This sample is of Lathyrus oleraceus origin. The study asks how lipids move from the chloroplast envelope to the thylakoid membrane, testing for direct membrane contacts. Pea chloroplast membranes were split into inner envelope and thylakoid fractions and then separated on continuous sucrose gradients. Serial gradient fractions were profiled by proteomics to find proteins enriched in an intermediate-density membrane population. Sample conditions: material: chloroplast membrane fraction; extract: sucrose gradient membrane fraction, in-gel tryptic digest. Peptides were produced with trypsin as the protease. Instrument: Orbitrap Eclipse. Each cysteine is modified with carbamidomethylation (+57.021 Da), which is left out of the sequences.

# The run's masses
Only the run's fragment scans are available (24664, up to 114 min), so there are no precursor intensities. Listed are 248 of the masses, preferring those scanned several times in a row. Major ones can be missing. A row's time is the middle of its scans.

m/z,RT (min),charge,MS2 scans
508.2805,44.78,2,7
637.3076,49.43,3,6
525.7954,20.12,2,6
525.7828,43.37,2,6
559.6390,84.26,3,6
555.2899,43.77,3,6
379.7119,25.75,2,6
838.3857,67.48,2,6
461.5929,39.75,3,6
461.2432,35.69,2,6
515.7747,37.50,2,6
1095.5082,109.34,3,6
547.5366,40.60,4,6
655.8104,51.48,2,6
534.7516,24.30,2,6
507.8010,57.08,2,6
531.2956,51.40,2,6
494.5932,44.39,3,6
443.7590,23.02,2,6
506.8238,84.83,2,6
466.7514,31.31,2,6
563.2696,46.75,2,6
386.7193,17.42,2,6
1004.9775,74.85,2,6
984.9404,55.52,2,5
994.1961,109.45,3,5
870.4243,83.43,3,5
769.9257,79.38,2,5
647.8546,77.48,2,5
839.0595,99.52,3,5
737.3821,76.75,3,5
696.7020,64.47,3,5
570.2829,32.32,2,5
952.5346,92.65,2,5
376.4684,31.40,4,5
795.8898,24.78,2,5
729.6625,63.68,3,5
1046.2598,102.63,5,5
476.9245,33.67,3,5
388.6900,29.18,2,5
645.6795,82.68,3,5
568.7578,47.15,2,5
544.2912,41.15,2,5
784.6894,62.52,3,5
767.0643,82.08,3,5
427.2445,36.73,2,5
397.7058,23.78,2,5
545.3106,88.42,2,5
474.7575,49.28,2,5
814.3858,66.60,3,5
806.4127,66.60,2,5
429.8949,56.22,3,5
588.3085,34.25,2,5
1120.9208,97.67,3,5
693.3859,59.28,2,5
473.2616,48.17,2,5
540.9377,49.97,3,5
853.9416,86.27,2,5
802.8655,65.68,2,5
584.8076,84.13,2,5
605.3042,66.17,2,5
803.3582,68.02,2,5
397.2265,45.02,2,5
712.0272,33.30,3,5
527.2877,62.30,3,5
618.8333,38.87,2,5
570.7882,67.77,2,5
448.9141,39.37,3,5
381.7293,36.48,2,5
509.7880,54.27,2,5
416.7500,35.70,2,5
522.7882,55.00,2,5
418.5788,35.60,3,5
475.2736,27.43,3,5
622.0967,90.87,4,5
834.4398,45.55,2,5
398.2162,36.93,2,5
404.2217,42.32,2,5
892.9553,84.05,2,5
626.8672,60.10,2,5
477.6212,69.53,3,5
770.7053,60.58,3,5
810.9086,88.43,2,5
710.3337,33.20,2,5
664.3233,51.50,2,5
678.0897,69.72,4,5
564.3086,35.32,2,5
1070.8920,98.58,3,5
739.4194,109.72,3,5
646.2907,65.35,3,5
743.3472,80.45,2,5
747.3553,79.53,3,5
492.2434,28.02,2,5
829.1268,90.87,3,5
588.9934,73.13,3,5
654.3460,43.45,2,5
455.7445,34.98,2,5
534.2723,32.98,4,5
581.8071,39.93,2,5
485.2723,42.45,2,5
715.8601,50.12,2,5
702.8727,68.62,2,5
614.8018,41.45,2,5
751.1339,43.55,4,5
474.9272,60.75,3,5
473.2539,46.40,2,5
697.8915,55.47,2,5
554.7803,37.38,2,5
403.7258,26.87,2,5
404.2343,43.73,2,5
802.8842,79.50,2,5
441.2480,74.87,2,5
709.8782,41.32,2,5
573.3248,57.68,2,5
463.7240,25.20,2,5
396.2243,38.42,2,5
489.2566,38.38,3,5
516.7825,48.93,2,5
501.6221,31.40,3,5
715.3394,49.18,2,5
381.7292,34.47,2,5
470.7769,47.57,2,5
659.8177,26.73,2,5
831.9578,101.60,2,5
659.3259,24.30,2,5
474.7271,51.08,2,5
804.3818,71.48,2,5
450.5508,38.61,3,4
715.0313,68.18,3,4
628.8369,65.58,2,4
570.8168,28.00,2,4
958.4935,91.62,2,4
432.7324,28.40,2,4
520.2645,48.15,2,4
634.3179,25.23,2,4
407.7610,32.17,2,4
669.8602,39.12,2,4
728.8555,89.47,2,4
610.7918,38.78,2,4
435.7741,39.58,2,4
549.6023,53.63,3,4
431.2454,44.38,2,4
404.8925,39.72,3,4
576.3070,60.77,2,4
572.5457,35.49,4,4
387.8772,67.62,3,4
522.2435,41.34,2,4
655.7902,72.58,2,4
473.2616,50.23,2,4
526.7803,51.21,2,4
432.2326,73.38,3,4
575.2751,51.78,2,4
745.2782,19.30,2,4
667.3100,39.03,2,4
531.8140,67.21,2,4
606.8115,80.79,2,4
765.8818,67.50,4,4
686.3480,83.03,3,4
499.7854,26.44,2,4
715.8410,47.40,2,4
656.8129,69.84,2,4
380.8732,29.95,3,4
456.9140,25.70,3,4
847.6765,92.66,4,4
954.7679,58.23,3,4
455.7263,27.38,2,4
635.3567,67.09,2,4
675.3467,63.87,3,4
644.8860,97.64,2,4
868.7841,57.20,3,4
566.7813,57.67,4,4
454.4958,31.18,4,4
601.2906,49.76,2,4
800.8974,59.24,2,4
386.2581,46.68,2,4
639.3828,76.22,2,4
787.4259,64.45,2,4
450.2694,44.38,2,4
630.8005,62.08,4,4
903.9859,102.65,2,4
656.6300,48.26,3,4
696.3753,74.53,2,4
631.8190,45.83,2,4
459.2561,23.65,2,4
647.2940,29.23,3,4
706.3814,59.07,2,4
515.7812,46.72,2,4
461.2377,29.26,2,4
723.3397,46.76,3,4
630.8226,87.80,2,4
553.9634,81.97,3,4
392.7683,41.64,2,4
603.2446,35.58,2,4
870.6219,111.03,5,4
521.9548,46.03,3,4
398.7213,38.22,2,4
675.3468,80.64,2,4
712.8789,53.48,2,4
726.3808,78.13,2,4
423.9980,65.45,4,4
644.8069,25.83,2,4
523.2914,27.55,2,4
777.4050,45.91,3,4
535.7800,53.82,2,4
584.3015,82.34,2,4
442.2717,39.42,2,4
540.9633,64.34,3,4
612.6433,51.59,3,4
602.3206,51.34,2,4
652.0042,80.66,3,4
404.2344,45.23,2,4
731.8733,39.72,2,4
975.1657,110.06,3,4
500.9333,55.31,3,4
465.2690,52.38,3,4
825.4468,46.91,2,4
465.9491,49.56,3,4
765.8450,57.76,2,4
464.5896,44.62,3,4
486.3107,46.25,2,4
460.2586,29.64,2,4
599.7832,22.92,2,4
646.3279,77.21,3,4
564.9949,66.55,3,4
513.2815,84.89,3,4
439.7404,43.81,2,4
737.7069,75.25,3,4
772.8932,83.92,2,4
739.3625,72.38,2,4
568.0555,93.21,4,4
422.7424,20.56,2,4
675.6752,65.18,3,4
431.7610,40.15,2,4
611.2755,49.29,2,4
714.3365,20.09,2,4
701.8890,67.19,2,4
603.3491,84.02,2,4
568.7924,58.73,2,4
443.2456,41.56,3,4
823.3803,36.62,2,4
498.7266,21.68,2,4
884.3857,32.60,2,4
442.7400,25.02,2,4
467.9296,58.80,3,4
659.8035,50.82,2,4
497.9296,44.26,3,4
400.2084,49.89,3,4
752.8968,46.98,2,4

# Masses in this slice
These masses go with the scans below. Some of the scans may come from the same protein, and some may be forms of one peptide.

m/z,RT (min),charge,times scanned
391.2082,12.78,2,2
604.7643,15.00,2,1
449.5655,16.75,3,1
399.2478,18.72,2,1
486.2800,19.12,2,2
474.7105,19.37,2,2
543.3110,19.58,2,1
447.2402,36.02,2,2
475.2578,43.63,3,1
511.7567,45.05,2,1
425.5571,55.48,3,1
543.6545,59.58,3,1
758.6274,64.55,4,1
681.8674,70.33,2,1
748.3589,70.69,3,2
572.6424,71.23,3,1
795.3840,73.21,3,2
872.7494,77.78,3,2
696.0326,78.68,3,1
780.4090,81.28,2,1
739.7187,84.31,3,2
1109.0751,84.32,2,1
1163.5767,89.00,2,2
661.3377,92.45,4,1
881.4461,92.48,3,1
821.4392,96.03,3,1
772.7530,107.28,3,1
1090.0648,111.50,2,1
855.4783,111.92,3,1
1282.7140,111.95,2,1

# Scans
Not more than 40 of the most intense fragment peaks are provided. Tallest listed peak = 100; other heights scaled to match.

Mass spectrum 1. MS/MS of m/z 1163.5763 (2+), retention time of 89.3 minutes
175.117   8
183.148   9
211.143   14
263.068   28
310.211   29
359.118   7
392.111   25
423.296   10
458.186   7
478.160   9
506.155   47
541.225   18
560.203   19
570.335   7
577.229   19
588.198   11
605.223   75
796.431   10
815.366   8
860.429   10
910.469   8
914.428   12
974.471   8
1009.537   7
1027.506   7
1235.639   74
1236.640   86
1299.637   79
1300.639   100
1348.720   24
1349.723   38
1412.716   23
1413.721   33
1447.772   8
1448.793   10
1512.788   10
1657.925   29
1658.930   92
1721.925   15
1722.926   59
ID: M[Oxidation]DENVPLVIPEVNPEAM[Oxidation]AGIR, probability 0.99
Source protein: aspartate-semialdehyde dehydrogenase (KIW84_070154, A0A9D4VFF3)
Fragment ions:
175.117 → y1 +R
860.429 → y8
974.471 → y9 +N
1299.637 → y12 +PEV
1412.716 → y13 +I
1721.925 → y16 +PLV
263.068 → b2 +M[Oxidation]D
392.111 → b3 +E
506.155 → b4 +N
605.223 → b5 +V
815.366 → b7 +PL
914.428 → b8 +V
1027.506 → b9 +I
570.335 → y6-CH4SO
796.431 → y8-CH4SO
910.469 → y9-CH4SO
1009.537 → y10-CH4SO
1235.639 → y12-CH4SO
1348.720 → y13-CH4SO
1657.925 → y16-CH4SO
541.225 → b5-CH4SO
588.198 → b5-NH3
478.160 → a4
577.229 → a5
310.211 → int VPL
359.118 → int DEN
423.296 → int PLVI
458.186 → int DENV
1236.640 → y12-CH4SO M+1
1300.639 → y12 M+1
1349.723 → y13-CH4SO M+1
1413.721 → y13 M+1

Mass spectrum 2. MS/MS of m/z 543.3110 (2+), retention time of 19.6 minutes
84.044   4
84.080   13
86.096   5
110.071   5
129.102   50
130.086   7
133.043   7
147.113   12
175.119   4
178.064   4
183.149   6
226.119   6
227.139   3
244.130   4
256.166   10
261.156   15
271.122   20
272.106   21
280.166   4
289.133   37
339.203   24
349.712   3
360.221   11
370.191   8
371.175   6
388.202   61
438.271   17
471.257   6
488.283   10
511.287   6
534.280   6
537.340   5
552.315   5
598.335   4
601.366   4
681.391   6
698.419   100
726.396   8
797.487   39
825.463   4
ID: CKVPIQVNK, probability 0.99
Source protein: Bifunctional nuclease 1 (KIW84_050521, A0A9D5ACI1)
Fragment ions:
147.113 → y1 +K
261.156 → y2 +N
360.221 → y3 +V
488.283 → y4 +Q
601.366 → y5 +I
698.419 → y6 +P
349.712 → y6²⁺
797.487 → y7 +V
289.133 → b2 +CK
388.202 → b3 +V
598.335 → b5 +PI
726.396 → b6 +Q
825.463 → b7 +V
129.102 → y1-H2O
130.086 → y1-NH3
244.130 → y2-NH3
471.257 → y4-NH3
681.391 → y6-NH3
271.122 → b2-H2O
272.106 → b2-NH3
370.191 → b3-H2O
371.175 → b3-NH3
133.043 → a1
339.203 → int PIQ
438.271 → int VPIQ
552.315 → int PIQVN
84.044 → Q-NH3 immonium
84.080 → K-NH3 immonium
86.096 → L/I immonium

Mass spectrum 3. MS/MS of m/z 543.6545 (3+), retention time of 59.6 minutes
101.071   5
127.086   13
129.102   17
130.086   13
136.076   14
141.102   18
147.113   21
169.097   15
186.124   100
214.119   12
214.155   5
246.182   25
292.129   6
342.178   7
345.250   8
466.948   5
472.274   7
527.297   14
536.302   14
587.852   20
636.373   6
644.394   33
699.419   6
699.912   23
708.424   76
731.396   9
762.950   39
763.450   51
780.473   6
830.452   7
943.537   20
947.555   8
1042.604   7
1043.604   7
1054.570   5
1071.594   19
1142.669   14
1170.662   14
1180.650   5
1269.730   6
ID: NVQIARPTLYQVVK, probability 0.99
Source protein: Bifunctional nuclease 1 (KIW84_050521, A0A9D5ACI1)
Fragment ions:
147.113 → y1 +K
246.182 → y2 +V
345.250 → y3 +V
636.373 → y5 +YQ
947.555 → y8 +PTL
587.852 → y10²⁺ +AR
644.394 → y11²⁺ +I
708.424 → y12²⁺ +Q
214.119 → b2 +NV
342.178 → b3 +Q
129.102 → y1-H2O
130.086 → y1-NH3
699.419 → y12-H2O²⁺
699.912 → y12-NH3²⁺
186.124 → a2
292.129 → int YQ
101.071 → Q immonium
136.076 → Y immonium

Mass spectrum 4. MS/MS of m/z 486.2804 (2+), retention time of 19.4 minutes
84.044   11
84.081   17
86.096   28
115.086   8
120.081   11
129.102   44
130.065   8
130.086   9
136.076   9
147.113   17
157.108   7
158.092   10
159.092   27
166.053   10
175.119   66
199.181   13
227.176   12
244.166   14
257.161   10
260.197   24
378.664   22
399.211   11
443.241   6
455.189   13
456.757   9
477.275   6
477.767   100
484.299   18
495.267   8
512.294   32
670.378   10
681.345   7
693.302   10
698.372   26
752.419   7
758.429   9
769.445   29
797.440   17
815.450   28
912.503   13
ID: RGGQIWVR, probability 0.99
Source protein: Large ribosomal subunit protein uL16c (rpl16, A0A0F6NG84)
Fragment ions:
175.119 → y1 +R
758.429 → y6
815.450 → y7 +G
399.211 → b4
512.294 → b5 +I
698.372 → b6 +W
797.440 → b7 +V
157.108 → y1-H2O
158.092 → y1-NH3
257.161 → y2-NH3
443.241 → y3-NH3
495.267 → b5-NH3
681.345 → b6-NH3
484.299 → a5
670.378 → a6
769.445 → a7
477.275 → p-H2O²⁺
477.767 → p-NH3²⁺
84.044 → Q-NH3 immonium
86.096 → L/I immonium
159.092 → W immonium

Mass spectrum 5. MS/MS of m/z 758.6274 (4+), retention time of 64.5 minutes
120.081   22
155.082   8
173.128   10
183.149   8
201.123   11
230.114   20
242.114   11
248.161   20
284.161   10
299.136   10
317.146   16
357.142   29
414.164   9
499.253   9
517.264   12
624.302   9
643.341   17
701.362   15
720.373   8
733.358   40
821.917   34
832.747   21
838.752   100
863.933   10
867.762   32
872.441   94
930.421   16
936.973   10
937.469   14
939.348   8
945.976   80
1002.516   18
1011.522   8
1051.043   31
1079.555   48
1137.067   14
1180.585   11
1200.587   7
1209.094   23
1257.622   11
ID: LSTQSPGSDGPLFTELDRPNGKPCVETK picked at isotope +1, probability 0.99
Source protein: Bifunctional nuclease 1 (KIW84_050521, A0A9D5ACI1)
Fragment ions:
248.161 → y2 +TK
733.358 → y6
643.341 → y11²⁺
821.917 → y14²⁺ +ELD
872.441 → y15²⁺ +T
945.976 → y16²⁺ +F
1002.516 → y17²⁺ +L
1051.043 → y18²⁺ +P
1079.555 → y19²⁺ +G
1137.067 → y20²⁺ +D
1180.585 → y21²⁺ +S
1209.094 → y22²⁺ +G
1257.622 → y23²⁺ +P
838.752 → y23³⁺
867.762 → y24³⁺ +S
201.123 → b2 +LS
517.264 → b5 +TQS
930.421 → b10
863.933 → y15-NH3²⁺
936.973 → y16-H2O²⁺
937.469 → y16-NH3²⁺
1200.587 → y22-NH3²⁺
284.161 → b3-H2O
499.253 → b5-H2O
173.128 → a2
155.082 → int PG
230.114 → int TQ
242.114 → int SPG
299.136 → int STQ-H2O
317.146 → int STQ
357.142 → int PGSD
414.164 → int PGSDG
120.081 → F immonium

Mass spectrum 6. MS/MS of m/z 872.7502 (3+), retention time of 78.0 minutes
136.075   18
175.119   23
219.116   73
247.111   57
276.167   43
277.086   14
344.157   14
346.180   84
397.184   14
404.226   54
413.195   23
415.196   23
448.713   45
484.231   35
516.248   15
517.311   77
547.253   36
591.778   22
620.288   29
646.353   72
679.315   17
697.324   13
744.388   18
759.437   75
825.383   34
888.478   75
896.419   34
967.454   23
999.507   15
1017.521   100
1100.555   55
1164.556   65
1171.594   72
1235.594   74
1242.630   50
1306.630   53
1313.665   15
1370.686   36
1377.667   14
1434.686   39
ID: M[Oxidation]VVSTYQAASGAGAAAM[Oxidation]EELELQTR, probability 0.99
Source protein: aspartate-semialdehyde dehydrogenase (KIW84_070154, A0A9D4VFF3)
Fragment ions:
175.119 → y1 +R
276.167 → y2 +T
404.226 → y3 +Q
517.311 → y4 +L
646.353 → y5 +E
759.437 → y6 +L
888.478 → y7 +E
1017.521 → y8 +E
1164.556 → y9 +M[Oxidation]
1235.594 → y10 +A
1306.630 → y11 +A
1377.667 → y12 +A
1434.686 → y13 +G
247.111 → b2 +M[Oxidation]V
346.180 → b3 +V
697.324 → b6 +STY
825.383 → b7 +Q
896.419 → b8 +A
967.454 → b9 +A
999.507 → y8-H2O
1100.555 → y9-CH4SO
1171.594 → y10-CH4SO
1242.630 → y11-CH4SO
1313.665 → y12-CH4SO
1370.686 → y13-CH4SO
415.196 → b4-H2O
516.248 → b5-H2O
679.315 → b6-H2O
219.116 → a2
277.086 → int M[Oxidation]E
136.075 → Y immonium

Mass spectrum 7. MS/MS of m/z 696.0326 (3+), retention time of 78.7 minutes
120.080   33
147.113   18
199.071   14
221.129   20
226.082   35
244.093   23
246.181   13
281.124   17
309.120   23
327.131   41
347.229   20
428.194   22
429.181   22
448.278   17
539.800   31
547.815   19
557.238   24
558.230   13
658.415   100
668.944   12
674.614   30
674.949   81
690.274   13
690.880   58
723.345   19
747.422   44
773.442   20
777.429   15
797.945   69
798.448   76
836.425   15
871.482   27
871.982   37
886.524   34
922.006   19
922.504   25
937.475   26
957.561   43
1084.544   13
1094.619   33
ID: ENTFTLGTQHALDPLTTVK, probability 0.99
Source protein: Outer plastidial membrane protein porin (POR1, P42054)
Fragment ions:
147.113 → y1 +K
246.181 → y2 +V
347.229 → y3 +T
448.278 → y4 +T
658.415 → y6 +PL
773.442 → y7 +D
886.524 → y8 +L
957.561 → y9 +A
1094.619 → y10 +H
547.815 → y10²⁺
690.880 → y13²⁺ +GTQ
747.422 → y14²⁺ +L
797.945 → y15²⁺ +T
871.482 → y16²⁺ +F
922.006 → y17²⁺ +T
244.093 → b2 +EN
226.082 → b2-H2O
327.131 → b3-H2O
120.080 → F immonium
798.448 → y15²⁺ M+1
871.982 → y16²⁺ M+1
922.504 → y17²⁺ M+1

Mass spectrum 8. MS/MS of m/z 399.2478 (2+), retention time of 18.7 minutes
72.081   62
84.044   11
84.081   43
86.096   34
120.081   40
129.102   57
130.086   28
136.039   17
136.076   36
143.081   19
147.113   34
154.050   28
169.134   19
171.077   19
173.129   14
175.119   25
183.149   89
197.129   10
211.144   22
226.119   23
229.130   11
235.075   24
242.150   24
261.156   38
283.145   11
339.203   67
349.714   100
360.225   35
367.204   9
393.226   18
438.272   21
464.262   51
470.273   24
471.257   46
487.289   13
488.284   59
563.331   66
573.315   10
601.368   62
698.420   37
Compared with scan 2, this peptide measures about 288.13 Da lighter. The peaks in common include scan 2's y1, y2, y3, y4, y5, y6 and y6²⁺. Moved by the same mass: that scan's b6 to 438.272 (b4 here).
ID: VPIQVNK, probability 0.99
Source protein: Bifunctional nuclease 1 (KIW84_050521, A0A9D5ACI1)
Fragment ions:
147.113 → y1 +K
261.156 → y2 +N
360.225 → y3 +V
488.284 → y4 +Q
601.368 → y5 +I
698.420 → y6 +P
349.714 → y6²⁺
197.129 → b2 +VP
438.272 → b4 +IQ
129.102 → y1-H2O
130.086 → y1-NH3
470.273 → y4-H2O
471.257 → y4-NH3
169.134 → a2
183.149 → int PI-CO
211.144 → int PI
242.150 → int IQ
339.203 → int PIQ
72.081 → V immonium
84.044 → Q-NH3 immonium
84.081 → K-NH3 immonium
86.096 → L/I immonium

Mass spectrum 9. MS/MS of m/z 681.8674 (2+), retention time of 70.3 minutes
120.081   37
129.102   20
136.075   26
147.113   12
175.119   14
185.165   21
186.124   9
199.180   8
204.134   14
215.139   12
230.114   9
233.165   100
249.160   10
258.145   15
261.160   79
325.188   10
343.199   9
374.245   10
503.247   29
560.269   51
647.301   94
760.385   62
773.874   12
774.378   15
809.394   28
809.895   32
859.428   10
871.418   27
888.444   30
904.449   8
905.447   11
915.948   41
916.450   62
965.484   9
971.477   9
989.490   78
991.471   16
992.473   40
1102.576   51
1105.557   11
ID: LFLTQLSGPSDGK, probability 0.99
Source protein: Calcium-dependent phosphotriesterase superfamily protein (KIW84_064410, A0A9D4WA56)
Fragment ions:
147.113 → y1 +K
204.134 → y2 +G
503.247 → y5 +PSD
560.269 → y6 +G
647.301 → y7 +S
760.385 → y8 +L
888.444 → y9 +Q
989.490 → y10 +T
1102.576 → y11 +L
261.160 → b2 +LF
374.245 → b3 +L
129.102 → y1-H2O
186.124 → y2-H2O
871.418 → y9-NH3
971.477 → y10-H2O
233.165 → a2
215.139 → int LT
230.114 → int TQ
258.145 → int LSG
325.188 → int LTQ-H2O
343.199 → int LTQ
120.081 → F immonium

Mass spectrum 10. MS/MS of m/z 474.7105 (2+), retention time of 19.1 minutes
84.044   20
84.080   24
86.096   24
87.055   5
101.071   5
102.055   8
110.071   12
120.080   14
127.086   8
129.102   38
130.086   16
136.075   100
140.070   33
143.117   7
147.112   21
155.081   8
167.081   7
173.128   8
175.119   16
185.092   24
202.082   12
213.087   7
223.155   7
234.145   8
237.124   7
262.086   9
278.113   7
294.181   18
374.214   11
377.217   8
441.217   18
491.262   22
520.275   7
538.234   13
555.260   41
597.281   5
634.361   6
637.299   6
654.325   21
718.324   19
ID: ETYNM[Oxidation]FK, probability 0.99
Source protein: Uncharacterized protein (KIW84_064100, A0A9D4WBP2)
Fragment ions:
147.112 → y1 +K
294.181 → y2 +F
441.217 → y3 +M[Oxidation]
555.260 → y4 +N
718.324 → y5 +Y
129.102 → y1-H2O
130.086 → y1-NH3
377.217 → y3-CH4SO
491.262 → y4-CH4SO
538.234 → y4-NH3
654.325 → y5-CH4SO
213.087 → b2-H2O
102.055 → a1
262.086 → int NM[Oxidation]
278.113 → int YN
84.044 → E-H2O immonium
84.080 → K-NH3 immonium
87.055 → N immonium
120.080 → F immonium
136.075 → Y immonium

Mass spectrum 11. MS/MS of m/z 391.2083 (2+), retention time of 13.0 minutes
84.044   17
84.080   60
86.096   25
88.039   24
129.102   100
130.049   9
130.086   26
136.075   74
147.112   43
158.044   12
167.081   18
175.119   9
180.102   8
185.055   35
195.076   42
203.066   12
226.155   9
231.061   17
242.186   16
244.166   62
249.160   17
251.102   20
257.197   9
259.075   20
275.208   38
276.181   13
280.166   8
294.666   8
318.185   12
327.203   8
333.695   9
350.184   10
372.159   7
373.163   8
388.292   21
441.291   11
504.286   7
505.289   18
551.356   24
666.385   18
ID: none found

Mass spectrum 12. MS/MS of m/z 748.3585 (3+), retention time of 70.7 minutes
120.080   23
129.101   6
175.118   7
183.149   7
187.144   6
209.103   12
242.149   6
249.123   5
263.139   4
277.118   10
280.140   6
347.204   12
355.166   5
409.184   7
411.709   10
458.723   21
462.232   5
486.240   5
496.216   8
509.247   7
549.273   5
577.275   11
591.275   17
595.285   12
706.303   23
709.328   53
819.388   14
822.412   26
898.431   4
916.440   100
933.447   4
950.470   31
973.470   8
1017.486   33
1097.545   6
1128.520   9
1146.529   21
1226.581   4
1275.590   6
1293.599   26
ID: AHAESVNLQFETPLDEDTAR, probability 0.99
Source protein: aspartate-semialdehyde dehydrogenase (KIW84_070154, A0A9D4VFF3)
Fragment ions:
175.118 → y1 +R
347.204 → y3 +TA
462.232 → y4 +D
591.275 → y5 +E
706.303 → y6 +D
819.388 → y7 +L
916.440 → y8 +P
458.723 → y8²⁺
1017.486 → y9 +T
509.247 → y9²⁺
1146.529 → y10 +E
1293.599 → y11 +F
209.103 → b2 +AH
280.140 → b3 +A
409.184 → b4 +E
496.216 → b5 +S
595.285 → b6 +V
709.328 → b7 +N
355.166 → b7²⁺
822.412 → b8 +L
411.709 → b8²⁺
950.470 → b9 +Q
1097.545 → b10 +F
549.273 → b10²⁺
1226.581 → b11 +E
898.431 → y8-H2O
1128.520 → y10-H2O
1275.590 → y11-H2O
973.470 → y17-H2O²⁺
577.275 → b6-H2O
933.447 → b9-NH3
242.149 → int LQ
249.123 → int FE-CO
277.118 → int FE
120.080 → F immonium

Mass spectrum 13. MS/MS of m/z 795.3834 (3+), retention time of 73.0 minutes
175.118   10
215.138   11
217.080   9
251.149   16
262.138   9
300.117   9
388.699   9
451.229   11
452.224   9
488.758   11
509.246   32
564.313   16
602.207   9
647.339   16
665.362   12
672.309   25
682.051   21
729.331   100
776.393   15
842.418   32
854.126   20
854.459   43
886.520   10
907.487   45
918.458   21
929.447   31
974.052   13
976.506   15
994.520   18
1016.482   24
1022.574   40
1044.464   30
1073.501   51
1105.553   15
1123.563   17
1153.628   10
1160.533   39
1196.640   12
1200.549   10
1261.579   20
ID: HLAELTELSETSGSSLGYGYNR, probability 0.99
Source protein: K(+) efflux antiporter 2 (KIW84_045189, A0A9D4XHX9)
Fragment ions:
175.118 → y1 +R
452.224 → y3 +YN
509.246 → y4 +G
672.309 → y5 +Y
729.331 → y6 +G
842.418 → y7 +L
929.447 → y8 +S
1016.482 → y9 +S
1073.501 → y10 +G
1160.533 → y11 +S
1261.579 → y12 +T
251.149 → b2 +HL
451.229 → b4 +AE
564.313 → b5 +L
665.362 → b6 +T
907.487 → b8 +EL
994.520 → b9 +S
1123.563 → b10 +E
776.393 → b7-H2O
388.699 → b7-H2O²⁺
976.506 → b9-H2O
488.758 → b9-H2O²⁺
1105.553 → b10-H2O
215.138 → int LT
217.080 → int SE

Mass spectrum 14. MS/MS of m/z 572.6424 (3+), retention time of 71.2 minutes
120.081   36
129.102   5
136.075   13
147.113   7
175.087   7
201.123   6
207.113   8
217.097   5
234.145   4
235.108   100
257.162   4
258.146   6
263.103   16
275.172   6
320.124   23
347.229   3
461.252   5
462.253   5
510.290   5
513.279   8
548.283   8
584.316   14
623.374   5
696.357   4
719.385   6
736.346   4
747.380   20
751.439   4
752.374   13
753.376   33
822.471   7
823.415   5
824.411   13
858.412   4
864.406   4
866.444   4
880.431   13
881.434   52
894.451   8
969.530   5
ID: RVQEAYFAQLYLSK, probability 0.99
Source protein: Bifunctional nuclease 1 (KIW84_050521, A0A9D5ACI1)
Fragment ions:
147.113 → y1 +K
234.145 → y2 +S
347.229 → y3 +L
510.290 → y4 +Y
623.374 → y5 +L
751.439 → y6 +Q
822.471 → y7 +A
969.530 → y8 +F
513.279 → b4
584.316 → b5 +A
747.380 → b6 +Y
894.451 → b7 +F
129.102 → y1-H2O
120.081 → b2-NH3²⁺
719.385 → a6
136.075 → Y immonium
Probably co-isolated: DFGAGFSWQK [z=2] - b2 263.103, y2 275.172, b3 320.124, y3 461.252, y4 548.283, y6 752.374, y7 823.415, y8 880.431

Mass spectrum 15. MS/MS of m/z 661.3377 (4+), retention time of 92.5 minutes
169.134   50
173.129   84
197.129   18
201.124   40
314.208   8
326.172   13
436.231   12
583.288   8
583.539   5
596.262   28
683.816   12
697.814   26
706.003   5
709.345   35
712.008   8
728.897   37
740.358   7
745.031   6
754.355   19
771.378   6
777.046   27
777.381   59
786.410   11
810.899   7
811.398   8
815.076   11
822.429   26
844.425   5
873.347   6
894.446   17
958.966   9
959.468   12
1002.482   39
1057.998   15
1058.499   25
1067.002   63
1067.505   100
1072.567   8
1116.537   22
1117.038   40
ID: SLLPVESETDDLRDHIIICGFGR, probability 0.99
Source protein: K(+) efflux antiporter 2 (KIW84_045189, A0A9D4XHX9)
Fragment ions:
436.231 → y4
596.262 → y5 +C
709.345 → y6 +I
822.429 → y7 +I
1072.567 → y9 +HI
728.897 → y12²⁺ +LRD
786.410 → y13²⁺ +D
894.446 → y15²⁺ +TD
958.966 → y16²⁺ +E
1002.482 → y17²⁺ +S
1067.002 → y18²⁺ +E
1116.537 → y19²⁺ +V
777.046 → y20³⁺ +P
201.124 → b2 +SL
314.208 → b3 +L
1057.998 → y18-H2O²⁺
1058.499 → y18-NH3²⁺
173.129 → a2
169.134 → int PV-CO
197.129 → int PV
326.172 → int PVE
777.381 → y20³⁺ M+1
959.468 → y16²⁺ M+1
1067.505 → y18²⁺ M+1
1117.038 → y19²⁺ M+1

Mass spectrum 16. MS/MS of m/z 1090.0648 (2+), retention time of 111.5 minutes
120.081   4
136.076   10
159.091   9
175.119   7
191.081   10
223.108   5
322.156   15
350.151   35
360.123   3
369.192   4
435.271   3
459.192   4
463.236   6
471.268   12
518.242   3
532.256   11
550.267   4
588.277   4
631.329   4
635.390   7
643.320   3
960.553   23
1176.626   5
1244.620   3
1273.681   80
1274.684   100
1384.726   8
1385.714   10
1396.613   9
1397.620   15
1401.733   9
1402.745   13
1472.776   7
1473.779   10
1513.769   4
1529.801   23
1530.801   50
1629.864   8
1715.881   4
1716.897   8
ID: YWLSVGAQPSEPVESLLFR picked at isotope +1, probability 0.90
Source protein: 30S ribosomal protein S16 (KIW84_063575, A0A9D4WA72)
Fragment ions:
175.119 → y1 +R
435.271 → y3 +LF
635.390 → y5 +SL
960.553 → y8 +PVE
1176.626 → y10 +SE
1273.681 → y11 +P
1401.733 → y12 +Q
1472.776 → y13 +A
1529.801 → y14 +G
1715.881 → y16 +SV
350.151 → b2 +YW
463.236 → b3 +L
550.267 → b4 +S
1384.726 → y12-NH3
532.256 → b4-H2O
631.329 → b5-H2O
322.156 → a2
120.081 → F immonium
136.076 → Y immonium
159.091 → W immonium
1274.684 → y11 M+1
1402.745 → y12 M+1
1473.779 → y13 M+1
1530.801 → y14 M+1
1716.897 → y16 M+1

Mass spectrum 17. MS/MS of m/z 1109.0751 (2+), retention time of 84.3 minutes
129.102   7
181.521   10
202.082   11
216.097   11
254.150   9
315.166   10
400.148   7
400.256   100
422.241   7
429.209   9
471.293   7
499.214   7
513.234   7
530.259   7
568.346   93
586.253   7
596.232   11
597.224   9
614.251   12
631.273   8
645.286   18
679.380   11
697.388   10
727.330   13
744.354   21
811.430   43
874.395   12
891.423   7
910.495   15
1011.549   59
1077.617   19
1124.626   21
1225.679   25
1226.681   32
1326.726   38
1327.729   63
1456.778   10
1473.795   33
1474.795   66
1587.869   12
ID: VDTNSNLFTTITVNEPAPGVK, probability 0.99
Source protein: Outer plastidial membrane protein porin (POR1, P42054)
Fragment ions:
400.256 → y4
471.293 → y5 +A
568.346 → y6 +P
697.388 → y7 +E
811.430 → y8 +N
910.495 → y9 +V
1011.549 → y10 +T
1124.626 → y11 +I
1225.679 → y12 +T
1326.726 → y13 +T
1473.795 → y14 +F
631.273 → b6
744.354 → b7 +L
891.423 → b8 +F
129.102 → y1-H2O
679.380 → y7-H2O
1456.778 → y14-NH3
499.214 → b5-H2O
727.330 → b7-NH3
874.395 → b8-NH3
202.082 → int NS
216.097 → int TN
254.150 → int PGV
315.166 → int SNL
422.241 → int PAPGV
429.209 → int NSNL
1226.681 → y12 M+1

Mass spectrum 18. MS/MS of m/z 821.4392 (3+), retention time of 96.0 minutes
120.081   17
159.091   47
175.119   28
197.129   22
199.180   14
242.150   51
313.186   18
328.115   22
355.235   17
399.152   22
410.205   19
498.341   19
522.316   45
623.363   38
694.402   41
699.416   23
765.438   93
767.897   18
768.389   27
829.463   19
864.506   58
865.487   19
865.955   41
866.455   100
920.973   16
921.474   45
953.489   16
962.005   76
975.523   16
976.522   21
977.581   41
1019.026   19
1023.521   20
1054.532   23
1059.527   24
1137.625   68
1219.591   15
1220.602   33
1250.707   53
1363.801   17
ID: GALIANPNCSTIICLVAATPLHR, probability 0.99
Source protein: aspartate-semialdehyde dehydrogenase (KIW84_070154, A0A9D4VFF3)
Fragment ions:
175.119 → y1 +R
522.316 → y4 +PLH
623.363 → y5 +T
694.402 → y6 +A
765.438 → y7 +A
864.506 → y8 +V
1137.625 → y10 +CL
1250.707 → y11 +I
1363.801 → y12 +I
962.005 → y17²⁺
1019.026 → y18²⁺ +N
242.150 → b3 +GAL
355.235 → b4 +I
953.489 → y17-NH3²⁺
Probably co-isolated: EDTAWQPVWKDEFESNPLLR [z=3] - y4 498.341, y6 699.416, y8 975.523, y10 1219.591

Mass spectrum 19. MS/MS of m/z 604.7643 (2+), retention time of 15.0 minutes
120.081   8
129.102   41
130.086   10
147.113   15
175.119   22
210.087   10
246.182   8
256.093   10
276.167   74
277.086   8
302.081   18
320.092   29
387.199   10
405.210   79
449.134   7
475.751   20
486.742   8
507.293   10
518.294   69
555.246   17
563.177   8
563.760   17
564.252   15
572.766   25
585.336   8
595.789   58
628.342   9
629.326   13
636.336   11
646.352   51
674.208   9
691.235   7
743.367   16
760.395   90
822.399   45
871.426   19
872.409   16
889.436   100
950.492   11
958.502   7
ID: DGM[Oxidation]ENQIETR, probability 0.99
Source protein: Protein ABA DEFICIENT 4 (KIW84_036227, A0A9D5B3F8)
Fragment ions:
175.119 → y1 +R
276.167 → y2 +T
405.210 → y3 +E
518.294 → y4 +I
646.352 → y5 +Q
760.395 → y6 +N
889.436 → y7 +E
320.092 → b3 +DGM[Oxidation]
449.134 → b4 +E
563.177 → b5 +N
691.235 → b6 +Q
387.199 → y3-H2O
628.342 → y5-H2O
629.326 → y5-NH3
743.367 → y6-NH3
871.426 → y7-H2O
872.409 → y7-NH3
256.093 → b3-CH4SO
302.081 → b3-H2O
674.208 → b6-NH3
572.766 → p-CH4SO²⁺
277.086 → int M[Oxidation]E

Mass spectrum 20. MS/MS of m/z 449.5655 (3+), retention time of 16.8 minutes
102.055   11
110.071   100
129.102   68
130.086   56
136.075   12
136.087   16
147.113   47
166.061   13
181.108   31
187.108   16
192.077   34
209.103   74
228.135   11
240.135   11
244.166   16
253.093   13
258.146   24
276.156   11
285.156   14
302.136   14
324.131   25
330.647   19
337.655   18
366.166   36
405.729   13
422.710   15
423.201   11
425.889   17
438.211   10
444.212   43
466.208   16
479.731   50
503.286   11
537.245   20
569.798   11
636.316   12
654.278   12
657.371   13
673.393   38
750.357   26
ID: AHDVNHGLNLEK, probability 0.99
Source protein: K(+) efflux antiporter 2 (KIW84_045189, A0A9D4XHX9)
Fragment ions:
147.113 → y1 +K
276.156 → y2 +E
503.286 → y4 +NL
673.393 → y6 +GL
405.729 → y7²⁺ +H
569.798 → y10²⁺ +DVN
425.889 → y11³⁺ +H
209.103 → b2 +AH
324.131 → b3 +D
423.201 → b4 +V
537.245 → b5 +N
337.655 → b6²⁺ +H
366.166 → b7²⁺ +G
422.710 → b8²⁺ +L
479.731 → b9²⁺ +N
129.102 → y1-H2O
130.086 → y1-NH3
258.146 → y2-H2O
181.108 → a2
228.135 → int LN
253.093 → int HD
285.156 → int GLN
466.208 → int HDVN
102.055 → E immonium
110.071 → H immonium

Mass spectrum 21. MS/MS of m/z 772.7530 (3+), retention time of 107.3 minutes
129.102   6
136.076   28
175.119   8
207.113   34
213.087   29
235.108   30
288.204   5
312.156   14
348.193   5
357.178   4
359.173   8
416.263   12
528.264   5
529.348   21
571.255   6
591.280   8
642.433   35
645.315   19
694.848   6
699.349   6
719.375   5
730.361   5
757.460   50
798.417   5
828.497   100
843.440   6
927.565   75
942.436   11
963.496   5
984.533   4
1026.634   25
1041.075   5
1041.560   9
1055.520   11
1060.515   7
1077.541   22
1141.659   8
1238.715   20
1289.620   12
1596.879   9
ID: unidentified
Seems to contain ions of: YALNEKPFNPDVVADLIQLR [z=3] - y1 175.119, b2 235.108, y2 288.204, b3 348.193, y3 416.263, y4 529.348, b5 591.280, y5 642.433, b6 719.375, y6 757.460, y7 828.497, y8 927.565, b8 963.496, y9 1026.634, b9 1077.541, y10 1141.659, y11 1238.715, b11 1289.620, y14 1596.879

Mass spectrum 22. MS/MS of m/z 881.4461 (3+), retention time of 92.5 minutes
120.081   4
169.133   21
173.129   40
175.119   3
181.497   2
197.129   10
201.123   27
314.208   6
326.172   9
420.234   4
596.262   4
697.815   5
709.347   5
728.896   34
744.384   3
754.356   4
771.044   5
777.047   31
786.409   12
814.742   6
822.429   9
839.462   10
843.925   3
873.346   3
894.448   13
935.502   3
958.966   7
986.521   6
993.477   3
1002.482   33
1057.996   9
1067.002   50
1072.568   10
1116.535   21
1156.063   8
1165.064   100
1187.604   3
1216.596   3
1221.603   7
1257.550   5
The same neutral mass as scan 15, in a different charge state and at about the same time. The peaks in common include scan 15's y12²⁺, y13²⁺, y15²⁺, y16²⁺, y17²⁺, y18²⁺, y19²⁺ and y20³⁺.
ID: SLLPVESETDDLRDHIIICGFGR, probability 0.99
Source protein: K(+) efflux antiporter 2 (KIW84_045189, A0A9D4XHX9)
Fragment ions:
175.119 → y1 +R
596.262 → y5
709.347 → y6 +I
822.429 → y7 +I
935.502 → y8 +I
1072.568 → y9 +H
1187.604 → y10 +D
728.896 → y12²⁺ +LR
786.409 → y13²⁺ +D
843.925 → y14²⁺ +D
894.448 → y15²⁺ +T
958.966 → y16²⁺ +E
1002.482 → y17²⁺ +S
1067.002 → y18²⁺ +E
1116.535 → y19²⁺ +V
1165.064 → y20²⁺ +P
777.047 → y20³⁺
1221.603 → y21²⁺ +L
814.742 → y21³⁺
201.123 → b2 +SL
314.208 → b3 +L
993.477 → y17-H2O²⁺
1057.996 → y18-H2O²⁺
1156.063 → y20-H2O²⁺
173.129 → a2
169.133 → int PV-CO
197.129 → int PV
326.172 → int PVE
120.081 → F immonium

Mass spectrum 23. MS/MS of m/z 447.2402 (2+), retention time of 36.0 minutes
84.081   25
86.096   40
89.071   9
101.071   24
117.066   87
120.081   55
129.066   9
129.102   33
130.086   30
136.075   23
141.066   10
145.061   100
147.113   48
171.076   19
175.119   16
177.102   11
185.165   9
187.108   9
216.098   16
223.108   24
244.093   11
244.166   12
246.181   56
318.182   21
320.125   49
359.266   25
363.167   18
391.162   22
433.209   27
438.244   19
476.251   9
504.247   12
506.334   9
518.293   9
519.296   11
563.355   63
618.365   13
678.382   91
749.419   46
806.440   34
ID: SGADGFIVK, probability 0.99
Source protein: Bifunctional nuclease 1 (KIW84_050521, A0A9D5ACI1)
Fragment ions:
147.113 → y1 +K
246.181 → y2 +V
359.266 → y3 +I
506.334 → y4 +F
563.355 → y5 +G
678.382 → y6 +D
749.419 → y7 +A
806.440 → y8 +G
145.061 → b2 +SG
216.098 → b3 +A
129.102 → y1-H2O
130.086 → y1-NH3
117.066 → a2
101.071 → int GA-CO
129.066 → int GA
244.093 → int GAD
318.182 → int GFI
320.125 → int DGF
391.162 → int ADGF
433.209 → int DGFI
84.081 → K-NH3 immonium
86.096 → L/I immonium
120.081 → F immonium

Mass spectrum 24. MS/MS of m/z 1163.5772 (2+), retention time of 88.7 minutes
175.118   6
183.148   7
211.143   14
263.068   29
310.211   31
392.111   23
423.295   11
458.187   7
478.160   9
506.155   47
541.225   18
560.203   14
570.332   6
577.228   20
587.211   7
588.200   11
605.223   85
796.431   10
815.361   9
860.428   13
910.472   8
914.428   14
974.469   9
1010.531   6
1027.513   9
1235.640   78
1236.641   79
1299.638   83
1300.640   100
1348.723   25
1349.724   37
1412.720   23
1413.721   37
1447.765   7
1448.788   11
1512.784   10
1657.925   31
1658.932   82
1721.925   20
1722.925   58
The same precursor as scan 1. Recurring here: scan 1's b8, b9, y1, y8, y9, y12, y13 and y16.
ID: M[Oxidation]DENVPLVIPEVNPEAM[Oxidation]AGIR, probability 0.99
Source protein: aspartate-semialdehyde dehydrogenase (KIW84_070154, A0A9D4VFF3)
Fragment ions:
175.118 → y1 +R
860.428 → y8
974.469 → y9 +N
1299.638 → y12 +PEV
1412.720 → y13 +I
1721.925 → y16 +PLV
263.068 → b2 +M[Oxidation]D
392.111 → b3 +E
506.155 → b4 +N
605.223 → b5 +V
815.361 → b7 +PL
914.428 → b8 +V
1027.513 → b9 +I
570.332 → y6-CH4SO
796.431 → y8-CH4SO
910.472 → y9-CH4SO
1235.640 → y12-CH4SO
1348.723 → y13-CH4SO
1657.925 → y16-CH4SO
541.225 → b5-CH4SO
587.211 → b5-H2O
588.200 → b5-NH3
478.160 → a4
577.228 → a5
310.211 → int VPL
423.295 → int PLVI
458.187 → int DENV
1236.641 → y12-CH4SO M+1
1300.640 → y12 M+1
1349.724 → y13-CH4SO M+1
1413.721 → y13 M+1

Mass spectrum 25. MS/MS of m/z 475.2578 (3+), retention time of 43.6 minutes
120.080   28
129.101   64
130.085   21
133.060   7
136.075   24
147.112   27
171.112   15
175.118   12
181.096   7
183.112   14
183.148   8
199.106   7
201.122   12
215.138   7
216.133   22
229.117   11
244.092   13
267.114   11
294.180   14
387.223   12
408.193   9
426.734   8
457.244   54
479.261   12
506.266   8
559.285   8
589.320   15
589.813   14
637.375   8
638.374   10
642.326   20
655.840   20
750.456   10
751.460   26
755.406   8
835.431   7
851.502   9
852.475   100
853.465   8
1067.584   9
ID: LDQSKPIYNAFK, probability 0.99
Source protein: oligopeptidase A (KIW84_023900, A0A9D5BCB2)
Fragment ions:
147.112 → y1 +K
294.180 → y2 +F
183.112 → y3²⁺ +A
479.261 → y4 +N
642.326 → y5 +Y
755.406 → y6 +I
426.734 → y7²⁺ +P
1067.584 → y9 +SK
655.840 → y11²⁺ +DQ
229.117 → b2 +LD
129.101 → y1-H2O
130.085 → y1-NH3
835.431 → y7-NH3
589.320 → y10-H2O²⁺
589.813 → y10-NH3²⁺
201.122 → a2
216.133 → int SK
244.092 → int DQ
559.285 → int PIYNA
120.080 → F immonium
136.075 → Y immonium

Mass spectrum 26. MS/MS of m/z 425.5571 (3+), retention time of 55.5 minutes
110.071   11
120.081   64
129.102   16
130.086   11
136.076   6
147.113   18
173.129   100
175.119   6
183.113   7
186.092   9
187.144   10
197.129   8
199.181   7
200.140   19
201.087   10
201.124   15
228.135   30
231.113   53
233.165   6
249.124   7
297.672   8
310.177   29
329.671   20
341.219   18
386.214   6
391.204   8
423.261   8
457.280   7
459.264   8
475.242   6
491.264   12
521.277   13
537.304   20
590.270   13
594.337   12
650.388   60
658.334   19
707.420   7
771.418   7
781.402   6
ID: EFNLLHNM[Oxidation]LK, probability 0.90
Source protein: Bifunctional nuclease 1 (KIW84_050521, A0A9D5ACI1)
Fragment ions:
147.113 → y1 +K
521.277 → y4 +NM[Oxidation]L
658.334 → y5 +H
329.671 → y5²⁺
771.418 → y6 +L
386.214 → y6²⁺
129.102 → y1-H2O
130.086 → y1-NH3
457.280 → y4-CH4SO
594.337 → y5-CH4SO
297.672 → y5-CH4SO²⁺
707.420 → y6-CH4SO
491.264 → y8-NH3²⁺
249.124 → a2
341.219 → int NLL
110.071 → H immonium
120.081 → F immonium

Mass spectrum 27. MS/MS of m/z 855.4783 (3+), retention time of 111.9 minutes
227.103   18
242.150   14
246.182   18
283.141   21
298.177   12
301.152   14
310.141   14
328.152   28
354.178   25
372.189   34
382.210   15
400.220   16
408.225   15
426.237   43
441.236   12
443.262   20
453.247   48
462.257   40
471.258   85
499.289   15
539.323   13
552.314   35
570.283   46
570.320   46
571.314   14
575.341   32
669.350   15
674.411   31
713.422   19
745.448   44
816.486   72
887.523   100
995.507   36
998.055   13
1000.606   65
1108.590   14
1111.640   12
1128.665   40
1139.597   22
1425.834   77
ID: AGATAVVPETLEPSLQLAAAVLSEVK, probability 0.99
Source protein: K(+) efflux antiporter 2 (KIW84_045189, A0A9D4XHX9)
Fragment ions:
246.182 → y2 +VK
462.257 → y4 +SE
575.341 → y5 +L
674.411 → y6 +V
745.448 → y7 +A
816.486 → y8 +A
887.523 → y9 +A
1000.606 → y10 +L
1128.665 → y11 +Q
1425.834 → y14 +PSL
713.422 → y14²⁺
998.055 → y19²⁺
301.152 → b4
372.189 → b5 +A
471.258 → b6 +V
570.320 → b7 +V
1139.597 → b12
1111.640 → y11-NH3
283.141 → b4-H2O
354.178 → b5-H2O
453.247 → b6-H2O
552.314 → b7-H2O
443.262 → a6
227.103 → int PE
242.150 → int LQ
298.177 → int PSL
310.141 → int PET-H2O
328.152 → int PET
426.237 → int PSLQ
441.236 → int PETL
539.323 → int PSLQL

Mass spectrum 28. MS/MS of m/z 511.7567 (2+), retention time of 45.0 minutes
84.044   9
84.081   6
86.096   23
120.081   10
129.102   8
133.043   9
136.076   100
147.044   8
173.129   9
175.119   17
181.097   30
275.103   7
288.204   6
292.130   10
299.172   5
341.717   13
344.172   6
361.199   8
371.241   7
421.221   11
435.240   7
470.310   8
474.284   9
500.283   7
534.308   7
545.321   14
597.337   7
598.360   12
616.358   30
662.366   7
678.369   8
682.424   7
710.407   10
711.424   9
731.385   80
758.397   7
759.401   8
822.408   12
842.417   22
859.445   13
ID: YQDAALWR, probability 0.99
Source protein: Bifunctional nuclease 1 (KIW84_050521, A0A9D5ACI1)
Fragment ions:
175.119 → y1 +R
361.199 → y2 +W
474.284 → y3 +L
545.321 → y4 +A
616.358 → y5 +A
731.385 → y6 +D
859.445 → y7 +Q
292.130 → b2 +YQ
344.172 → y2-NH3
842.417 → y7-NH3
421.221 → y7-H2O²⁺
275.103 → b2-NH3
84.044 → Q-NH3 immonium
86.096 → L/I immonium
136.076 → Y immonium

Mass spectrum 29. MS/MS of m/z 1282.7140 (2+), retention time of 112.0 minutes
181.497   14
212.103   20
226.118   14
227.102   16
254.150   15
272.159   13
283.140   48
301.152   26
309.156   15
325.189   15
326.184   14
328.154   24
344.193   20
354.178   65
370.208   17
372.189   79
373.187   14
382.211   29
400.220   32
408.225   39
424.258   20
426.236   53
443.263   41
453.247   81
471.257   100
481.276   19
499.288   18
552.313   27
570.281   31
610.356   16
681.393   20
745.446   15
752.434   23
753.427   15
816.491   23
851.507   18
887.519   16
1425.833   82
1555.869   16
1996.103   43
Same neutral mass as scan 27, at another charge and at about the same time. The peaks in common include scan 27's b4, b5, b6, y7, y8, y9 and y14.
ID: AGATAVVPETLEPSLQLAAAVLSEVK, probability 0.90
Source protein: K(+) efflux antiporter 2 (KIW84_045189, A0A9D4XHX9)
Fragment ions:
745.446 → y7
816.491 → y8 +A
887.519 → y9 +A
1425.833 → y14
301.152 → b4
372.189 → b5 +A
471.257 → b6 +V
283.140 → b4-H2O
354.178 → b5-H2O
453.247 → b6-H2O
552.313 → b7-H2O
344.193 → a5
443.263 → a6
227.102 → int PE
254.150 → int TAV-H2O
272.159 → int TAV
328.154 → int PET
426.236 → int PSLQ
570.281 → int PETLE
610.356 → int PSLQLA

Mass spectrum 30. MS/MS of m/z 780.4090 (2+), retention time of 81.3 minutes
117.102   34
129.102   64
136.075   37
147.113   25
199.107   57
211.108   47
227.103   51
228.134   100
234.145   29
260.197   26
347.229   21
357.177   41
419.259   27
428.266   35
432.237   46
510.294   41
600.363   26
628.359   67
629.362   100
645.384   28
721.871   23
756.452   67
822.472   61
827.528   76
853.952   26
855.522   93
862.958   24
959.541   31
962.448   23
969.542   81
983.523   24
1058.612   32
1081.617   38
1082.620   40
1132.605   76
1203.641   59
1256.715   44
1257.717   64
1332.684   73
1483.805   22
Compared with scan 14, the neutral mass is about 156.10 Da lighter. Recurring here: that scan's y1, y2, y3, y4, y7 and y8. Shifted by that mass: that scan's b4 to 357.177 (b3 here).
ID: VQEAYFAQLYLSK, probability 0.99
Source protein: Bifunctional nuclease 1 (KIW84_050521, A0A9D5ACI1)
Fragment ions:
147.113 → y1 +K
234.145 → y2 +S
347.229 → y3 +L
510.294 → y4 +Y
822.472 → y7 +AQL
969.542 → y8 +F
1132.605 → y9 +Y
1203.641 → y10 +A
1332.684 → y11 +E
228.134 → b2 +VQ
357.177 → b3 +E
129.102 → y1-H2O
721.871 → y12-H2O²⁺
211.108 → b2-NH3
136.075 → Y immonium
Probably co-isolated: RFQPVKVPEPTVDETIQILK [z=3] - y2 260.197, b3 432.237, b5 628.359, b6 756.452, b7 855.522, y8 959.541, y9 1058.612, b9 1081.617, y11 1256.715

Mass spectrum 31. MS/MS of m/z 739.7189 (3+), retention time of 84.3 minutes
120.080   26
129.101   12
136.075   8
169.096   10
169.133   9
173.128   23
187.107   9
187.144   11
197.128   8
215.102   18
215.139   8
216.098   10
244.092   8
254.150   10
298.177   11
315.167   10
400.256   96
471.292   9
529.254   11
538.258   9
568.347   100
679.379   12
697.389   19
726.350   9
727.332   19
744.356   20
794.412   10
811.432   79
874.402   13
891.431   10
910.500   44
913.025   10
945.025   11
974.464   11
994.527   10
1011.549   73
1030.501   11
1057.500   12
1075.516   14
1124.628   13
The same neutral mass as scan 17, at another charge and at about the same time. Recurring here: scan 17's y4, y5, y6, y7, y8, y9, y10 and y11.
ID: VDTNSNLFTTITVNEPAPGVK, probability 0.99
Source protein: Outer plastidial membrane protein porin (POR1, P42054)
Fragment ions:
400.256 → y4
471.292 → y5 +A
568.347 → y6 +P
697.389 → y7 +E
811.432 → y8 +N
910.500 → y9 +V
1011.549 → y10 +T
1124.628 → y11 +I
215.102 → b2 +VD
744.356 → b7
891.431 → b8 +F
129.101 → y1-H2O
679.379 → y7-H2O
794.412 → y8-NH3
994.527 → y10-NH3
726.350 → b7-H2O
727.332 → b7-NH3
874.402 → b8-NH3
974.464 → b9-H2O
1075.516 → b10-H2O
187.107 → a2
169.096 → int PA
187.144 → int TI-CO
197.128 → int TI-H2O
215.139 → int TI
216.098 → int TN
244.092 → int NE
254.150 → int PGV
315.167 → int SNL
120.080 → F immonium

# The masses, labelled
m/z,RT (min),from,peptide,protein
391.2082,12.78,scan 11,unknown,-
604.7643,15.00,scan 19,DGM[Oxidation]ENQIETR,Protein ABA DEFICIENT 4 (A0A9D5B3F8)
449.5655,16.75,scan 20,AHDVNHGLNLEK,K(+) efflux antiporter 2 (A0A9D4XHX9)
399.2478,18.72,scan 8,VPIQVNK,Bifunctional nuclease 1 (A0A9D5ACI1)
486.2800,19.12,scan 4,RGGQIWVR,rpl16
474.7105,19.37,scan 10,ETYNM[Oxidation]FK,Uncharacterized protein (A0A9D4WBP2)
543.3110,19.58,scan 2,CKVPIQVNK,Bifunctional nuclease 1 (A0A9D5ACI1)
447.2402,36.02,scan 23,SGADGFIVK,Bifunctional nuclease 1 (A0A9D5ACI1)
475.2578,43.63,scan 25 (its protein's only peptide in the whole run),LDQSKPIYNAFK,oligopeptidase A (A0A9D5BCB2) (rests on one peptide)
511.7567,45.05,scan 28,YQDAALWR,Bifunctional nuclease 1 (A0A9D5ACI1)
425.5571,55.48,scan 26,EFNLLHNM[Oxidation]LK,Bifunctional nuclease 1 (A0A9D5ACI1)
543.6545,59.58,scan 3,NVQIARPTLYQVVK,Bifunctional nuclease 1 (A0A9D5ACI1)
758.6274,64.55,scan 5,LSTQSPGSDGPLFTELDRPNGKPCVETK picked at isotope +1,Bifunctional nuclease 1 (A0A9D5ACI1)
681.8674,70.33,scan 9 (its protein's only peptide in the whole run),LFLTQLSGPSDGK,Calcium-dependent phosphotriesterase superfamily protein (A0A9D4WA56) (rests on one peptide)
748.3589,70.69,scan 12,AHAESVNLQFETPLDEDTAR,aspartate-semialdehyde dehydrogenase (A0A9D4VFF3)
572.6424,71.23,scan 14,RVQEAYFAQLYLSK,Bifunctional nuclease 1 (A0A9D5ACI1)
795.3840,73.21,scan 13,HLAELTELSETSGSSLGYGYNR,K(+) efflux antiporter 2 (A0A9D4XHX9)
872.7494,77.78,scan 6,M[Oxidation]VVSTYQAASGAGAAAM[Oxidation]EELELQTR,aspartate-semialdehyde dehydrogenase (A0A9D4VFF3)
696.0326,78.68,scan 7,ENTFTLGTQHALDPLTTVK,POR1
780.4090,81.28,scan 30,VQEAYFAQLYLSK,Bifunctional nuclease 1 (A0A9D5ACI1)
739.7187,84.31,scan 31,VDTNSNLFTTITVNEPAPGVK,POR1
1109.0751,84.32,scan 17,VDTNSNLFTTITVNEPAPGVK,POR1
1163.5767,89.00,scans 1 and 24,M[Oxidation]DENVPLVIPEVNPEAM[Oxidation]AGIR,aspartate-semialdehyde dehydrogenase (A0A9D4VFF3)
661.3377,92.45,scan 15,SLLPVESETDDLRDHIIICGFGR,K(+) efflux antiporter 2 (A0A9D4XHX9)
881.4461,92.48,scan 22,SLLPVESETDDLRDHIIICGFGR,K(+) efflux antiporter 2 (A0A9D4XHX9)
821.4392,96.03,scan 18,GALIANPNCSTIICLVAATPLHR,aspartate-semialdehyde dehydrogenase (A0A9D4VFF3)
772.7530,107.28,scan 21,unknown,-
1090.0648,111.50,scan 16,YWLSVGAQPSEPVESLLFR picked at isotope +1,30S ribosomal protein S16 (A0A9D4WA72)
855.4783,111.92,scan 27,AGATAVVPETLEPSLQLAAAVLSEVK,K(+) efflux antiporter 2 (A0A9D4XHX9)
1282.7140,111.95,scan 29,AGATAVVPETLEPSLQLAAAVLSEVK,K(+) efflux antiporter 2 (A0A9D4XHX9)

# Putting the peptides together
- Scans 1, 6, 12, 18 and 24: 4 peptides of aspartate-semialdehyde dehydrogenase (KIW84_070154, A0A9D4VFF3). These scans cover residues 138-158, 164-186, 193-217 and 284-303 of its 377 residues.
- Scans 2, 3, 5, 8, 14, 23, 26, 28 and 30: 9 peptides of Bifunctional nuclease 1 (KIW84_050521, A0A9D5ACI1). These scans cover residues 98-106, 164-177, 195-208, 232-240, 256-293 and 300-307 of its 326 residues.
- Scans 7, 17 and 31: 2 peptides of Outer plastidial membrane protein porin (POR1, P42054). These scans cover residues 71-91 and 210-228 of its 276 residues.
- Scans 13, 15, 20, 22, 27 and 29: 4 peptides of K(+) efflux antiporter 2 (KIW84_045189, A0A9D4XHX9). These scans cover residues 969-991, 1079-1116 and 1133-1154 of its 1171 residues.